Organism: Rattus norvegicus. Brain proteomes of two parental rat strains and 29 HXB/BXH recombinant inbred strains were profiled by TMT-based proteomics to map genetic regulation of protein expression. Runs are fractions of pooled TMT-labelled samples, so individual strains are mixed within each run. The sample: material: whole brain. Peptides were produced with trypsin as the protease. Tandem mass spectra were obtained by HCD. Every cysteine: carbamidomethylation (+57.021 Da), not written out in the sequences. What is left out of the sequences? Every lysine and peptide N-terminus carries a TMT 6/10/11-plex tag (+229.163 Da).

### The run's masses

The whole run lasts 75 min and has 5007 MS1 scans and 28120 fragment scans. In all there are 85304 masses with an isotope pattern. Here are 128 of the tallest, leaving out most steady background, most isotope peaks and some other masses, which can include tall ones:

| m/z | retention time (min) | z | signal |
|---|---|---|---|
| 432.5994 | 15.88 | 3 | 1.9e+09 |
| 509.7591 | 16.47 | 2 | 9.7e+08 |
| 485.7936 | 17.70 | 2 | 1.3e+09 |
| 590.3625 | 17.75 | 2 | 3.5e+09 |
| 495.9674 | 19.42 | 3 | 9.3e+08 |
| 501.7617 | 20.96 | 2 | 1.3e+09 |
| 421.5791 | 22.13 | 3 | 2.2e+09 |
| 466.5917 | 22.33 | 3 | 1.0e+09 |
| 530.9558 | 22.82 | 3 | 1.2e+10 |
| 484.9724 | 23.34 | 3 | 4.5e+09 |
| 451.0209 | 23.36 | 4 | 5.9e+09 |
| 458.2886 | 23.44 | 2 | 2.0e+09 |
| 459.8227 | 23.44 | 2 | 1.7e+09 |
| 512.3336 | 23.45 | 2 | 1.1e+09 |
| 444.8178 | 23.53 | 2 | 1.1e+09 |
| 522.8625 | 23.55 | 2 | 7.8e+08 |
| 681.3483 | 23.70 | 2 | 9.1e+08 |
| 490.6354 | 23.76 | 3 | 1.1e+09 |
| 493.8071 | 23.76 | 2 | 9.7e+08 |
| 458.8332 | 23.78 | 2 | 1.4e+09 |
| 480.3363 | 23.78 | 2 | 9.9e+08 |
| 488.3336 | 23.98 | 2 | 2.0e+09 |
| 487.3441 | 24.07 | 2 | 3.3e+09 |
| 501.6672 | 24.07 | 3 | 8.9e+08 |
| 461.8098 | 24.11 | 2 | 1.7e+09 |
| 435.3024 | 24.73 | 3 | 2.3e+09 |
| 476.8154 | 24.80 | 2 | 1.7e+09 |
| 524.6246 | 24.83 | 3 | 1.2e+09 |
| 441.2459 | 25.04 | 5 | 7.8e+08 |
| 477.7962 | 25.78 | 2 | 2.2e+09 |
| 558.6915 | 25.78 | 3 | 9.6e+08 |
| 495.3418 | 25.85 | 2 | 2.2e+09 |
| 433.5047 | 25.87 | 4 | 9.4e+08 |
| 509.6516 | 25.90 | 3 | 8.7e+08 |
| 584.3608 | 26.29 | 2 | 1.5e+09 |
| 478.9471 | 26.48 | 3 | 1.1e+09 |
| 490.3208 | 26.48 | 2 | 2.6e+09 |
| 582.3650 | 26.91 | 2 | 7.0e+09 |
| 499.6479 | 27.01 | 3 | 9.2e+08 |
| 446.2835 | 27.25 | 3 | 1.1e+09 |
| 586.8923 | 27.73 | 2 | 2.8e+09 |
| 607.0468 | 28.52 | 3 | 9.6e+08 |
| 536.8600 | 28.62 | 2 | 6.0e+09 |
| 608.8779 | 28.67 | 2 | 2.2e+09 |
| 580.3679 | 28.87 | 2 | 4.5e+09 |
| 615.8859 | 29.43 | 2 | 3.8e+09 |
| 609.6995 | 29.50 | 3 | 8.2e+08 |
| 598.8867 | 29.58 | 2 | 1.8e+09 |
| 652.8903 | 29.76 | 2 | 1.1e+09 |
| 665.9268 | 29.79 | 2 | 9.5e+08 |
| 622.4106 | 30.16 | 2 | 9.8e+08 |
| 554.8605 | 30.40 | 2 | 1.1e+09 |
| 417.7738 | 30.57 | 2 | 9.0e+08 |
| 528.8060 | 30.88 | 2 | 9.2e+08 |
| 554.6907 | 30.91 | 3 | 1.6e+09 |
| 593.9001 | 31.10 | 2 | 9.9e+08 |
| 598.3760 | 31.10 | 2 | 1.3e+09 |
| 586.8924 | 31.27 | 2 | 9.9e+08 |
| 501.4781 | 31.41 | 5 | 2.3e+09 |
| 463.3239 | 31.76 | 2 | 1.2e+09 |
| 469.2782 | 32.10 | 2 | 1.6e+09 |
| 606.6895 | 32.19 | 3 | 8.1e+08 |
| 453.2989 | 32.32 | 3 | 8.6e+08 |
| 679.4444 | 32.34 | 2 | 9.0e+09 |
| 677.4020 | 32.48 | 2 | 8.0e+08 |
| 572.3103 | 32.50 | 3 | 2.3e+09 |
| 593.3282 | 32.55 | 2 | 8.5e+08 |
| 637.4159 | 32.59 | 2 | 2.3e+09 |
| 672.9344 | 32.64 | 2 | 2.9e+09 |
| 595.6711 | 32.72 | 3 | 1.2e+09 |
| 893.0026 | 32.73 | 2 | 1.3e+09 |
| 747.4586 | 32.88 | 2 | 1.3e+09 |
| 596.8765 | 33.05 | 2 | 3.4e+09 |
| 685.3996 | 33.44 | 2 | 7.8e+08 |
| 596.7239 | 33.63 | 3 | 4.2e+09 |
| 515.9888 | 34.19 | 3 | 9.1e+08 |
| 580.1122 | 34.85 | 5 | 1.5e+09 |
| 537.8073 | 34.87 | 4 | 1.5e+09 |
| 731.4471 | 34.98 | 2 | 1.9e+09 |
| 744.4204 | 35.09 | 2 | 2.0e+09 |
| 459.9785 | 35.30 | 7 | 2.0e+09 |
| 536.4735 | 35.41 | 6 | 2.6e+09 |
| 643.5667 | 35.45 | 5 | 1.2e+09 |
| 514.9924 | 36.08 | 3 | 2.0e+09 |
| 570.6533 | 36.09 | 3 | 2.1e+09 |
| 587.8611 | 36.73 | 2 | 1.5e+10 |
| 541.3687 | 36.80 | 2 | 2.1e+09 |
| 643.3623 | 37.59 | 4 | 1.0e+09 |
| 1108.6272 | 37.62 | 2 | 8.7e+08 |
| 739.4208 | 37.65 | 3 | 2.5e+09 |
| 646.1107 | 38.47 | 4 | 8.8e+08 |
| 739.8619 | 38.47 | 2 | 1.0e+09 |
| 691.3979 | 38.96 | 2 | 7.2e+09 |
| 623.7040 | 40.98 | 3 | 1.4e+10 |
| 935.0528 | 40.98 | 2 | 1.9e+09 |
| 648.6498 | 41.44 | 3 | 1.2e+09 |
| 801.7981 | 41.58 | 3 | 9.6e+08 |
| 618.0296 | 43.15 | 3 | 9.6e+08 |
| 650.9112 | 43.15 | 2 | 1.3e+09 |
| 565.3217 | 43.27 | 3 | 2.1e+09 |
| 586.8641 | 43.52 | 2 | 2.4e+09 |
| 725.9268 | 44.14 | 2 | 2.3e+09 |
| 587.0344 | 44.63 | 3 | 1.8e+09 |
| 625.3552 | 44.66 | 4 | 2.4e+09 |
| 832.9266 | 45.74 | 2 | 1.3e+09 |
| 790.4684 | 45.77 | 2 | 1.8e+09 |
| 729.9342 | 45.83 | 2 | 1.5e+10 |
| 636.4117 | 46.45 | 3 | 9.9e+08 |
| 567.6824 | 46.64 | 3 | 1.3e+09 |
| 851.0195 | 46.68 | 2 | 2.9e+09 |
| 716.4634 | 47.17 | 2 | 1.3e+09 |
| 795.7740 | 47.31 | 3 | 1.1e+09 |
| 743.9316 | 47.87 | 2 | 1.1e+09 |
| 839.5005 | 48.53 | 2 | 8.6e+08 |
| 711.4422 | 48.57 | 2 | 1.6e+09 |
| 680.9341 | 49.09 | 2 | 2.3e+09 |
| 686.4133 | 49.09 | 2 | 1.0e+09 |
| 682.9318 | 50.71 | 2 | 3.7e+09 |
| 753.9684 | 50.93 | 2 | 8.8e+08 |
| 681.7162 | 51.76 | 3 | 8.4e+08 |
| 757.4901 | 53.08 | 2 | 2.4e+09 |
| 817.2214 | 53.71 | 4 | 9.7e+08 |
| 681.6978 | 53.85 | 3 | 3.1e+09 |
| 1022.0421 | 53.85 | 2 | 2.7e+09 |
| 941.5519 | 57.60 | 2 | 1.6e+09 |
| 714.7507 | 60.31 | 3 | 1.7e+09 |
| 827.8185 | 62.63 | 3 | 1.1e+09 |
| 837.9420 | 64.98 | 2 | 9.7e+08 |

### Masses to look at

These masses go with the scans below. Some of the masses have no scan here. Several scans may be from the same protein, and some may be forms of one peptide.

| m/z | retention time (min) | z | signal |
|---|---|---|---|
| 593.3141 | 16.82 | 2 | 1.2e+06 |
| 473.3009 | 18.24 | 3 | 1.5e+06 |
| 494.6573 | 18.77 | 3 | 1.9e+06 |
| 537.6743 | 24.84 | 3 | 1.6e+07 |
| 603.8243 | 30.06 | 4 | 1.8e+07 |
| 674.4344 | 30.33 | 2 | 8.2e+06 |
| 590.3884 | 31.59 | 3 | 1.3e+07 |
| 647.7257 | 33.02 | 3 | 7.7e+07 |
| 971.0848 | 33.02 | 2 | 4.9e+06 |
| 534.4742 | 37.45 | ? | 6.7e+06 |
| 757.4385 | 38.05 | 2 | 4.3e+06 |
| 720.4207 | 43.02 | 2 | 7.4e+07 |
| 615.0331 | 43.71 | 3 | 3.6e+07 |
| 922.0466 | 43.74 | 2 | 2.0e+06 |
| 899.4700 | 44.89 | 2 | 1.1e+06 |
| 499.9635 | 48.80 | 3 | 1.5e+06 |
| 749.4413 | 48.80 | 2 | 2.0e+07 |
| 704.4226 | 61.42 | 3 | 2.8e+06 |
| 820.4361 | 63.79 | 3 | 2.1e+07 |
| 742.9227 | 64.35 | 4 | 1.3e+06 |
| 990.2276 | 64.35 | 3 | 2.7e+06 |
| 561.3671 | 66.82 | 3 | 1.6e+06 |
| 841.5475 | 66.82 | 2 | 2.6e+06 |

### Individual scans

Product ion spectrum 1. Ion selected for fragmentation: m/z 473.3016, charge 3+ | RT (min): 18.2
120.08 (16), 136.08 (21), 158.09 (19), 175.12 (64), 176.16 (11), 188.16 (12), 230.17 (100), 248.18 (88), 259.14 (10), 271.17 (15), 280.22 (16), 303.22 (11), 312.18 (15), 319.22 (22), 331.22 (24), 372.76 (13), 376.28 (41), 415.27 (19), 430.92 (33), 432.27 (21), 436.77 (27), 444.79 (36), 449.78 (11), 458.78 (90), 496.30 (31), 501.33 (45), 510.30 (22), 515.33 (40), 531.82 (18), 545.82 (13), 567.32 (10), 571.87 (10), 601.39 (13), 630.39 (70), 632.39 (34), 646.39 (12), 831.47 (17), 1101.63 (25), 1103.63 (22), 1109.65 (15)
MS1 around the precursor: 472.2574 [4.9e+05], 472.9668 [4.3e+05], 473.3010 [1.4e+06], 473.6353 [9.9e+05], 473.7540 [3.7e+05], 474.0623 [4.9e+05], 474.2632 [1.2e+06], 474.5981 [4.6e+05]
Match: KNAGSLLTR - near certain, 99%
Peak labels:
175.12	y1
646.39	y6
831.47	y8
415.27	b4^2
458.78	b5^2
515.33	b6^2
571.87	b7^2
158.09	y1-17
259.14	y2-17
449.78	b5-18^2
230.17	cleaved tag

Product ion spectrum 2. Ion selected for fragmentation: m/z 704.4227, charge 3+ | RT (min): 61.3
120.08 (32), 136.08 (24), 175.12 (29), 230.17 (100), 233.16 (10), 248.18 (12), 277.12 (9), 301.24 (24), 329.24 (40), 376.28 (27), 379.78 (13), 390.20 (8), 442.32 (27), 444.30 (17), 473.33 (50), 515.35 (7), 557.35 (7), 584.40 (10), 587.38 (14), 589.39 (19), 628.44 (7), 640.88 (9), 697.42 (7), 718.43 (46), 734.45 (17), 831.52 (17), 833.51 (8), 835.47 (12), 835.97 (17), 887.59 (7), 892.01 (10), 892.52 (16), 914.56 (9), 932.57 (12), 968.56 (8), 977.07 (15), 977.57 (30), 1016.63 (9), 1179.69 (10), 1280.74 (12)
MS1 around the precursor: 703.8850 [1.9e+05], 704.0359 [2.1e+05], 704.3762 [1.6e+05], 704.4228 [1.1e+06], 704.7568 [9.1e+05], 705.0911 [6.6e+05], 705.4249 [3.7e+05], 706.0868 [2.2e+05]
Match: VIFELTYEELLKR - near certain, 99%
Peak labels:
175.12	y1
379.78	y4^2
887.59	y5
444.30	y5^2
1016.63	y6
1179.69	y7
1280.74	y8
640.88	y8^2
697.42	y9^2
835.47	y11^2
892.01	y12^2
329.24	b1
442.32	b2
589.39	b3
718.43	b4
831.52	b5
932.57	b6
515.35	y2-17
628.44	y3-17
914.56	b6-18
301.24	a1
277.12	internal FE
390.20	internal IFE
120.08	imm(F)
136.08	imm(Y)
230.17	cleaved tag
835.97	y11^2 iso1
892.52	y12^2 iso1

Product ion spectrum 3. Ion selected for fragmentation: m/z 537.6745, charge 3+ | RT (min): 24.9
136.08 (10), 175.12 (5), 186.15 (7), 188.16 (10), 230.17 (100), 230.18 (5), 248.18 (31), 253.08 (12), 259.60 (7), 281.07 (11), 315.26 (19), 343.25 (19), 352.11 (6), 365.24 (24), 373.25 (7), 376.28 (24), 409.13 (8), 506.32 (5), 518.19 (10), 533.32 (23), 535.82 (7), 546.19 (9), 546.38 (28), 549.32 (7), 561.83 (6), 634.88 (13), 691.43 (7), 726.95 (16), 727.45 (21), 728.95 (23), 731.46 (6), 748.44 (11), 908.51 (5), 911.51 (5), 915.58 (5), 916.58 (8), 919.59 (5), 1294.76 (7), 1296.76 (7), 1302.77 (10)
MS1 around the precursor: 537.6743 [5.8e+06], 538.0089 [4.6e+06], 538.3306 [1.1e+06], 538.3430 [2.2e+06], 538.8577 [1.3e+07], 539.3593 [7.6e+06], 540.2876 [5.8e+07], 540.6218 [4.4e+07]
Match: IYKSDGIK - near certain, 99%
Peak labels:
376.28	y1
546.38	y3
748.44	y5
634.88	y7^2
343.25	b1
506.32	b2
533.32	b5^2
561.83	b6^2
315.26	a1
136.08	imm(Y)
230.17	cleaved tag

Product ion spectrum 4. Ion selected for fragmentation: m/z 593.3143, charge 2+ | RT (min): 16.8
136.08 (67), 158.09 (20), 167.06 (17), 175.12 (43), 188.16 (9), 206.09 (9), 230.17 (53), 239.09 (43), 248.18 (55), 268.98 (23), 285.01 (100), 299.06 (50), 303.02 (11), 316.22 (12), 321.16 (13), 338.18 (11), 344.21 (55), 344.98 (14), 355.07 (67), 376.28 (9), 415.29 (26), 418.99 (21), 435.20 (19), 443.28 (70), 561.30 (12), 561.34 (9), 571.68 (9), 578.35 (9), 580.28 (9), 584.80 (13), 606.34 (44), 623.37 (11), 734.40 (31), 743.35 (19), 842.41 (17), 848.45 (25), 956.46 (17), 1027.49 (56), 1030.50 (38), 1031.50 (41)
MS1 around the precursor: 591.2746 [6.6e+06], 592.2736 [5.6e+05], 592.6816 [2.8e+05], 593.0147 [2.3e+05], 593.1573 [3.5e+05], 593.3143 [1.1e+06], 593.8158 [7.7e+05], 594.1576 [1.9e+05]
Match: NVYQNYR - near certain, 99%
Peak labels:
175.12	y1
338.18	y2
580.28	y4
743.35	y5
842.41	y6
344.21	b1
443.28	b2
606.34	b3
734.40	b4
848.45	b5
158.09	y1-17
321.16	y2-17
435.20	y3-17
316.22	a1
415.29	a2
578.35	a3
584.80	precursor-17^2
136.08	imm(Y)
230.17	cleaved tag

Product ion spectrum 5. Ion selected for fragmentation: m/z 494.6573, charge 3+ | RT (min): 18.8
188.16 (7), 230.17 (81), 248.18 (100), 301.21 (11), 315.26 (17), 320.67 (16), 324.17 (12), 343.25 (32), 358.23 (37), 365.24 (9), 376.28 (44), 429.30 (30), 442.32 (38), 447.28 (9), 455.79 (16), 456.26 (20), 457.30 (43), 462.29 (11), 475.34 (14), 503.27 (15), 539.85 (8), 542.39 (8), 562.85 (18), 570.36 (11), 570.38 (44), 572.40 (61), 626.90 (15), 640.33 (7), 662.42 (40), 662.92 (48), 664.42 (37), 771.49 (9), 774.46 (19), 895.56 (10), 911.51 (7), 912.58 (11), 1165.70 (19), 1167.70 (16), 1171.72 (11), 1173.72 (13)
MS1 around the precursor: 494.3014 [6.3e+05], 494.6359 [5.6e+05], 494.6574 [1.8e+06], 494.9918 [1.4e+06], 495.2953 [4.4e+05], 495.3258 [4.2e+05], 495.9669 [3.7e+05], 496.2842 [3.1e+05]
Match: IVQPSRPVK - near certain, 99%
Peak labels:
376.28	y1
475.34	y2
572.40	y3
912.58	y6
570.36	y8^2
343.25	b1
442.32	b2
570.38	b3
455.79	b6^2
895.56	y6-17
447.28	b6-17^2
315.26	a1
542.39	a3
230.17	cleaved tag

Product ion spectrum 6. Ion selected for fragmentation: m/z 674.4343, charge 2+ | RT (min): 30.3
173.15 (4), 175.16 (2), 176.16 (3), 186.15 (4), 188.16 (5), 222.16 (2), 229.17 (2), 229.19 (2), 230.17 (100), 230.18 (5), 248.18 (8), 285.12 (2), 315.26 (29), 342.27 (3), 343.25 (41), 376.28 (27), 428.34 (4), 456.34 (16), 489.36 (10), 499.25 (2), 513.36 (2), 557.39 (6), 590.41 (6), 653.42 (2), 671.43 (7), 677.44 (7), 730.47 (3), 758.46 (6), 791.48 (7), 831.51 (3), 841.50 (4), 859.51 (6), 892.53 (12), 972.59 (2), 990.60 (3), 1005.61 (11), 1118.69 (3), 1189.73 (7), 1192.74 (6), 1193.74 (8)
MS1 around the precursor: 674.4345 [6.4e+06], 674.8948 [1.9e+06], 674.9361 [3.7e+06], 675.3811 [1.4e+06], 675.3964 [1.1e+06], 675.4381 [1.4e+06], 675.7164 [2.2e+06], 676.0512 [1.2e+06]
Match: IITNSTLK - near certain, 99%
Peak labels:
376.28	y1
489.36	y2
590.41	y3
677.44	y4
791.48	y5
892.53	y6
1005.61	y7
343.25	b1
456.34	b2
557.39	b3
671.43	b4
758.46	b5
859.51	b6
972.59	b7
653.42	b4-18
841.50	b6-18
315.26	a1
428.34	a2
730.47	a5
831.51	a6
230.17	cleaved tag

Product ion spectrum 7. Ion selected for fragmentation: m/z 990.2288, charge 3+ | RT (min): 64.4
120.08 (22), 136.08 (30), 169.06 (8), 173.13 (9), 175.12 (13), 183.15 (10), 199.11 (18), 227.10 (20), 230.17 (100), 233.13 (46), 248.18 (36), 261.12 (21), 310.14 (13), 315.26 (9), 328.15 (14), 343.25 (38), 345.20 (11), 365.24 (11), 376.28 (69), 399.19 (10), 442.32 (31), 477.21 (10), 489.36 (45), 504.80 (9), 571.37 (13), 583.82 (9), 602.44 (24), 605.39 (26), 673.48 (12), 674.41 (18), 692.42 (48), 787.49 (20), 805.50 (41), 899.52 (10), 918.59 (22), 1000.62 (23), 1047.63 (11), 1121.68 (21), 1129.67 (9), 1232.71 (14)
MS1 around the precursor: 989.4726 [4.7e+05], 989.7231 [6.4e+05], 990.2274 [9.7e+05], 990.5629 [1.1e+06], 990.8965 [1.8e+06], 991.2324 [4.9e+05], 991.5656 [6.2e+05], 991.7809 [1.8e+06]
Match: LVYSILEGQPYFSIEPETAIIK - near certain, 99%
Peak labels:
376.28	y1
489.36	y2
602.44	y3
673.48	y4
1000.62	y7
1129.67	y8
343.25	b1
442.32	b2
605.39	b3
692.42	b4
805.50	b5
918.59	b6
1047.63	b7
1232.71	b9
674.41	b4-18
787.49	b5-18
315.26	a1
199.11	internal EP-28
227.10	internal EP
233.13	internal PY-28
261.12	internal PY
310.14	internal PET-18
328.15	internal PET
399.19	internal PETA
120.08	imm(F)
136.08	imm(Y)
230.17	cleaved tag

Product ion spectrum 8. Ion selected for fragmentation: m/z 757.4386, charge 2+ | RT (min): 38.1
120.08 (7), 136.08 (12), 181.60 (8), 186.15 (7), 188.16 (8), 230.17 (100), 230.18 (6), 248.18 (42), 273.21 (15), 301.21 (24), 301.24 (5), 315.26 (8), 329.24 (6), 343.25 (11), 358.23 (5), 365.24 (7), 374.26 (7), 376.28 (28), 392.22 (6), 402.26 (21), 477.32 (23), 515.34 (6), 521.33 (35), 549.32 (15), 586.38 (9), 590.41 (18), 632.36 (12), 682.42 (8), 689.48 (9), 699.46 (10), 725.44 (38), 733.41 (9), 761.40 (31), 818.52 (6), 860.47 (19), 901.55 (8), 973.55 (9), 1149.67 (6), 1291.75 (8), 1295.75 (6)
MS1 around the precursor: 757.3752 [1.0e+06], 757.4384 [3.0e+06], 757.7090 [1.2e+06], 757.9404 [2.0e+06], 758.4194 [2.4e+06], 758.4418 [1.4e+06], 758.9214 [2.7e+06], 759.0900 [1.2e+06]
Match: ATFM(ox)EVLTK - near certain, 99%
Peak labels:
376.28	y1
477.32	y2
590.41	y3
689.48	y4
818.52	y5
301.21	b1
402.26	b2
549.32	b3
901.55	y6-64
1149.67	y8-64
632.36	b4-64
761.40	b5-64
860.47	b6-64
973.55	b7-64
273.21	a1
374.26	a2
521.33	a3
725.44	precursor-64^2
120.08	imm(F)
230.17	cleaved tag

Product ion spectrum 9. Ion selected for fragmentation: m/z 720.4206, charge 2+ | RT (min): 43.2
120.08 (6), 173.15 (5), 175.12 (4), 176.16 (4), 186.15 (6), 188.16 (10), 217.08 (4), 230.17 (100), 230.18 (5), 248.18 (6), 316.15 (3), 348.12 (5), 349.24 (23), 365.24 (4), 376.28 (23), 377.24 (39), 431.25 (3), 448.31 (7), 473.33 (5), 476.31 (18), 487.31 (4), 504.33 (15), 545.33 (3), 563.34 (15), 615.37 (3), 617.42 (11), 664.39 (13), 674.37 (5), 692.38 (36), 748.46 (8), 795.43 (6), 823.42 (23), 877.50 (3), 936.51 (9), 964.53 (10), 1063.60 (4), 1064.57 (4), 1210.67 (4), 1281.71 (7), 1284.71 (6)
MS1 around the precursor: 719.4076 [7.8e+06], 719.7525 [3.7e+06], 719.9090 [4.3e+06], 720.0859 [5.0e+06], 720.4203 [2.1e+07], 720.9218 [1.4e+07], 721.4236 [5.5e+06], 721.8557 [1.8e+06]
Match: FVSEMLQK - near certain, 99%
Peak labels:
376.28	y1
504.33	y2
617.42	y3
748.46	y4
877.50	y5
964.53	y6
1063.60	y7
377.24	b1
476.31	b2
563.34	b3
692.38	b4
823.42	b5
936.51	b6
1064.57	b7
487.31	y2-17
545.33	b3-18
674.37	b4-18
349.24	a1
448.31	a2
664.39	a4
795.43	a5
217.08	internal SE
316.15	internal VSE
348.12	internal SEM
120.08	imm(F)
230.17	cleaved tag

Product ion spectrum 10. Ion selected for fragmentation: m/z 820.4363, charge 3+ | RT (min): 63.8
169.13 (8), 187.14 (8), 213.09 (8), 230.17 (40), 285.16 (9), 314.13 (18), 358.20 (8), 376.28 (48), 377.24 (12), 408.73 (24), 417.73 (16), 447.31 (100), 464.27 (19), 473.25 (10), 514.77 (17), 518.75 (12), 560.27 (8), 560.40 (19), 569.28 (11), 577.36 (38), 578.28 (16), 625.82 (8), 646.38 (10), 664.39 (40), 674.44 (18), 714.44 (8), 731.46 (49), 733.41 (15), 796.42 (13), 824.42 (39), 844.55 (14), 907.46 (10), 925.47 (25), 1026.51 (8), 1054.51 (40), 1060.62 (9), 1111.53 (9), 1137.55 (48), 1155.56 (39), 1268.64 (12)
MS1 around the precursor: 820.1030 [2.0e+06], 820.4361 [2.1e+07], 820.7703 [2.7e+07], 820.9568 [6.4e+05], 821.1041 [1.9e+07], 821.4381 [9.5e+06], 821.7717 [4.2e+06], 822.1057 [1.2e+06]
Match: FSLSCTETLMSELGNIAK - near certain, 99%
Peak labels:
376.28	y1
447.31	y2
560.40	y3
674.44	y4
731.46	y5
844.55	y6
1060.62	y8
377.24	b1
464.27	b2
577.36	b3
664.39	b4
824.42	b5
925.47	b6
1054.51	b7
1155.56	b8
1268.64	b9
714.44	y5-17
646.38	b4-18
907.46	b6-18
1137.55	b8-18
796.42	a5
1026.51	a7
285.16	internal LGN
230.17	cleaved tag

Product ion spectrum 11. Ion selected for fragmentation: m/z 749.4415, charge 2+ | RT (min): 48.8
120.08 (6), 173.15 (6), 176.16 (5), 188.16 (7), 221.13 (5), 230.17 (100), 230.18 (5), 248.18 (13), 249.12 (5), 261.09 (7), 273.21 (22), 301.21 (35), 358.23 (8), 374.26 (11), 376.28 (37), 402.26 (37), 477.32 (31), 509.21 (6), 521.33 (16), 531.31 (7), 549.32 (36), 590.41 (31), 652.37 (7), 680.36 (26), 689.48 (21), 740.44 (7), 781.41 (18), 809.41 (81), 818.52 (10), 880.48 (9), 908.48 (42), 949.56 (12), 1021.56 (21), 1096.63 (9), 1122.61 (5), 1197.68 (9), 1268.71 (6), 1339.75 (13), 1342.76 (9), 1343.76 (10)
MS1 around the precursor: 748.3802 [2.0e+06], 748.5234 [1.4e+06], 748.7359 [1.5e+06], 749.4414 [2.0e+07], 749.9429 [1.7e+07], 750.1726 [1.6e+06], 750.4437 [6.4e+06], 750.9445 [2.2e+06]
Against scan 8, this peptide measures about 15.99 Da lighter. The peaks in common include scan 8's b1, b2, b3, y1, y2, y3, y4 and y5.
Match: ATFMEVLTK - near certain, 99%
Peak labels:
376.28	y1
477.32	y2
590.41	y3
689.48	y4
818.52	y5
949.56	y6
1096.63	y7
1197.68	y8
301.21	b1
402.26	b2
549.32	b3
680.36	b4
809.41	b5
908.48	b6
1021.56	b7
1122.61	b8
531.31	b3-18
273.21	a1
374.26	a2
521.33	a3
652.37	a4
781.41	a5
880.48	a6
740.44	precursor-18^2
221.13	internal TF-28
249.12	internal TF
261.09	internal ME
509.21	internal TFME
120.08	imm(F)
230.17	cleaved tag

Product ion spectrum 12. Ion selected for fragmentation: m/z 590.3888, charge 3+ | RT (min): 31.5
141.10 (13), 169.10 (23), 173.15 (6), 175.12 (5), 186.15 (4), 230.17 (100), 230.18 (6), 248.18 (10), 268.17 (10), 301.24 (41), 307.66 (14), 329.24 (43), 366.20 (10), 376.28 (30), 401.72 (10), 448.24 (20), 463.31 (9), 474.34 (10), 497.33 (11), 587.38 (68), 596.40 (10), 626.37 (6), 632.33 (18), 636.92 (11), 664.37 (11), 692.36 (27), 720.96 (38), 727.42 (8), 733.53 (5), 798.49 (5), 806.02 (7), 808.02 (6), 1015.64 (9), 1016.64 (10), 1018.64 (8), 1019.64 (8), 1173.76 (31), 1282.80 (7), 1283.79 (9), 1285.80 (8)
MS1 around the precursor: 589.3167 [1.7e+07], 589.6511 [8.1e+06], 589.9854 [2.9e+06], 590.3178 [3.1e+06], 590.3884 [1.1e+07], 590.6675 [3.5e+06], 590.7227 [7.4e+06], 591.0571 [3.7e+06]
Match: VPAVPETLKK - near certain, 99%
Peak labels:
376.28	y1
733.53	y2
474.34	y4^2
1173.76	y6
587.38	y6^2
636.92	y7^2
720.96	y9^2
329.24	b1
497.33	b3
596.40	b4
301.24	a1
141.10	internal PA-28
169.10	internal PA
268.17	internal PAV
798.49	internal PETLK
230.17	cleaved tag

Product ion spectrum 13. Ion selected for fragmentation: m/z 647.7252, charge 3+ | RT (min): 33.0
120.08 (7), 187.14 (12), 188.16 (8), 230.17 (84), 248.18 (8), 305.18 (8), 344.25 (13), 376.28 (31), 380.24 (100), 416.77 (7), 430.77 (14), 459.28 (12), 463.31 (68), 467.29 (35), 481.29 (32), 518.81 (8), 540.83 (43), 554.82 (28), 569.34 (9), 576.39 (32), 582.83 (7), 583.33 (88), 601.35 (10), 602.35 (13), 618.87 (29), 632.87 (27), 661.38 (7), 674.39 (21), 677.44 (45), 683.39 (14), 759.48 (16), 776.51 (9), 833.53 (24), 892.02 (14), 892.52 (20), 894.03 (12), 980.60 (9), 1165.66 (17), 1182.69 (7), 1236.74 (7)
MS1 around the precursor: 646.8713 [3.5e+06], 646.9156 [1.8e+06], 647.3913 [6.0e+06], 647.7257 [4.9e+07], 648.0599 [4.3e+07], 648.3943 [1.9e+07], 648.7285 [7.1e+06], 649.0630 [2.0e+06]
Match: GKDTTFGVTLSK - near certain, 99%
Peak labels:
376.28	y1
463.31	y2
576.39	y3
677.44	y4
776.51	y5
833.53	y6
980.60	y7
1182.69	y9
759.48	b3
380.24	b3^2
430.77	b4^2
481.29	b5^2
554.82	b6^2
1165.66	b7
583.33	b7^2
632.87	b8^2
683.39	b9^2
674.39	b9-18^2
120.08	imm(F)
230.17	cleaved tag

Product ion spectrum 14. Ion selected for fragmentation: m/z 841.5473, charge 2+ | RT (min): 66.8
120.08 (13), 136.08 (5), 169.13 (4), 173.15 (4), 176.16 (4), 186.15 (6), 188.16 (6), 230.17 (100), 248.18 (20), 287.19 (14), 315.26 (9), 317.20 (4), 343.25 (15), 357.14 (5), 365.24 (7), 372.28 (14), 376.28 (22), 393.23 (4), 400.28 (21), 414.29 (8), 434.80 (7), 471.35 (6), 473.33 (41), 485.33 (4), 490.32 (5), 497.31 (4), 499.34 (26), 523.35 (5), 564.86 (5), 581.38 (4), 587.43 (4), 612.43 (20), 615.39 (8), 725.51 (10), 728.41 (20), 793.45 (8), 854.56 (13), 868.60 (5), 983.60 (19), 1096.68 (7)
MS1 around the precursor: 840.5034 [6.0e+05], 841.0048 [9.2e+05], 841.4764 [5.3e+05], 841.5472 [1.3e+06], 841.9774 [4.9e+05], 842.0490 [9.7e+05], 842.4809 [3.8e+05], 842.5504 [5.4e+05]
Match: GIVLLEELLPK - near certain, 99%
Peak labels:
376.28	y1
473.33	y2
287.19	b1
400.28	b2
499.34	b3
612.43	b4
725.51	b5
854.56	b6
983.60	b7
1096.68	b8
372.28	a2
471.35	a3
230.17	cleaved tag

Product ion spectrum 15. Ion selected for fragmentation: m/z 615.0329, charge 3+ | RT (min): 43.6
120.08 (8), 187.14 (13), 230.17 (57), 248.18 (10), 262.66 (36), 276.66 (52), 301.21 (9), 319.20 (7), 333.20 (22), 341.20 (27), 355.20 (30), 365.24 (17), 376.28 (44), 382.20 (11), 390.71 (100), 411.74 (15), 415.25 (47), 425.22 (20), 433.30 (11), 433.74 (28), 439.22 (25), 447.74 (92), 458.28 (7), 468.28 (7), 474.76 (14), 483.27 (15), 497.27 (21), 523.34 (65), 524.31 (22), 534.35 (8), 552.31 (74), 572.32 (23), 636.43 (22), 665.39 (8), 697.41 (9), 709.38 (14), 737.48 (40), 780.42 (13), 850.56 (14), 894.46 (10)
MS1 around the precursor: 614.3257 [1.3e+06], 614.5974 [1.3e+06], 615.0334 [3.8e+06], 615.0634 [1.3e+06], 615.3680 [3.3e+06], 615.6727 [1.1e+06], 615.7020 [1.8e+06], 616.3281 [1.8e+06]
Match: ANHLDNVITIFK - near certain, 99%
Peak labels:
376.28	y1
523.34	y2
636.43	y3
737.48	y4
850.56	y5
301.21	b1
415.25	b2
552.31	b3
276.66	b3^2
665.39	b4
333.20	b4^2
780.42	b5
390.71	b5^2
894.46	b6
447.74	b6^2
497.27	b7^2
382.20	b5-17^2
439.22	b6-17^2
524.31	a3
120.08	imm(F)
230.17	cleaved tag

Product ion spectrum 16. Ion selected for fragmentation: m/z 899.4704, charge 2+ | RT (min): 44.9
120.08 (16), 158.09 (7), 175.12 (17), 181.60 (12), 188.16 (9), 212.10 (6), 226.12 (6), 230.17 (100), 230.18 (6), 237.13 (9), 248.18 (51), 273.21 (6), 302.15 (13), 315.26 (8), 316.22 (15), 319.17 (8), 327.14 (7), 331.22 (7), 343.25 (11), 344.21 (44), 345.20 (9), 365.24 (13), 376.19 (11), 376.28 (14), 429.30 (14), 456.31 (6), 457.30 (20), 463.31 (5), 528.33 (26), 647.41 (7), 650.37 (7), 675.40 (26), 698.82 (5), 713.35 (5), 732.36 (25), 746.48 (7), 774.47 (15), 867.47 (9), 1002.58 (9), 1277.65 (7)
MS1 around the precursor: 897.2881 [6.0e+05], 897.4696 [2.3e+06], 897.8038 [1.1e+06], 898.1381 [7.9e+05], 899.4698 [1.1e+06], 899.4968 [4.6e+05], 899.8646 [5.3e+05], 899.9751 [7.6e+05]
Match: NIAFVIDVSGSM(ox)SGR - near certain, 99%
Peak labels:
175.12	y1
319.17	y3
344.21	b1
457.30	b2
528.33	b3
675.40	b4
774.47	b5
1002.58	b7
158.09	y1-17
302.15	y3-17
732.36	y8-64
1277.65	y13-64
316.22	a1
429.30	a2
647.41	a4
746.48	a5
867.47	precursor-64^2
120.08	imm(F)
230.17	cleaved tag

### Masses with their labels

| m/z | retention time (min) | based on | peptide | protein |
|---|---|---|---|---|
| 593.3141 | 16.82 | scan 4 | NVYQNYR | Exoc8 |
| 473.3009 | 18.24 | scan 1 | KNAGSLLTR | Atp6v1c1 |
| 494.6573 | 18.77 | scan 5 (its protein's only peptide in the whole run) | IVQPSRPVK | Chd8 (rests on one peptide) |
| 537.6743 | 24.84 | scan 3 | IYKSDGIK | Slc25a5 |
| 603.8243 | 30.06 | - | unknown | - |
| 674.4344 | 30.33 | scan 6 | IITNSTLK | a variant or close relative of Nf1 |
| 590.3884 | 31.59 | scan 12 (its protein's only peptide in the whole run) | VPAVPETLKK | Large ribosomal subunit protein uL30 (A6JFB7) (rests on one peptide) |
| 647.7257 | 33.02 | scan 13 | GKDTTFGVTLSK | Omg |
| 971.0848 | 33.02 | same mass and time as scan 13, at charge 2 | GKDTTFGVTLSK | Omg |
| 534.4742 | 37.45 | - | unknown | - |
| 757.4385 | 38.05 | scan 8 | ATFM(ox)EVLTK | Nf1 |
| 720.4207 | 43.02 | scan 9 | FVSEMLQK | Gda |
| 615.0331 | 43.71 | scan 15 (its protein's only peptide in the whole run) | ANHLDNVITIFK | Prmt8 (rests on one peptide) |
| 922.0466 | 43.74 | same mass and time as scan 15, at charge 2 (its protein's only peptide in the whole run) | ANHLDNVITIFK | Prmt8 (rests on one peptide) |
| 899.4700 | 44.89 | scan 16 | NIAFVIDVSGSM(ox)SGR | Itih3 |
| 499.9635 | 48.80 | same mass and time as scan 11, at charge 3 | ATFMEVLTK | Nf1 |
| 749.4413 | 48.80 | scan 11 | ATFMEVLTK | Nf1 |
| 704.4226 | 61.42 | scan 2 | VIFELTYEELLKR | Itih3 |
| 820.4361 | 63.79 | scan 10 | FSLSCTETLMSELGNIAK | Gda |
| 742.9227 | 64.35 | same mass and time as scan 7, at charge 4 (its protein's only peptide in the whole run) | LVYSILEGQPYFSIEPETAIIK | Cdh8 (rests on one peptide) |
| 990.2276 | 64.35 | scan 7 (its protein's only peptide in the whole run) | LVYSILEGQPYFSIEPETAIIK | Cdh8 (rests on one peptide) |
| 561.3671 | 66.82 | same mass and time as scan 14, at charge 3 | GIVLLEELLPK | Fis1 |
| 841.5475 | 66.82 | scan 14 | GIVLLEELLPK | Fis1 |

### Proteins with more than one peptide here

- Scans 2 and 16: 2 peptides of Inter-alpha-trypsin inhibitor heavy chain H3 (Itih3, Q63416). These scans cover residues 150-162 and 284-298 of its 887 residues.
- Scans 6, 8 and 11: 2 peptides of Neurofibromin (Nf1, P97526) or of its close relatives.
- Scans 9 and 10: 2 peptides of Guanine deaminase (Gda, Q9WTT6). These scans cover residues 194-201 and 214-231 of its 454 residues.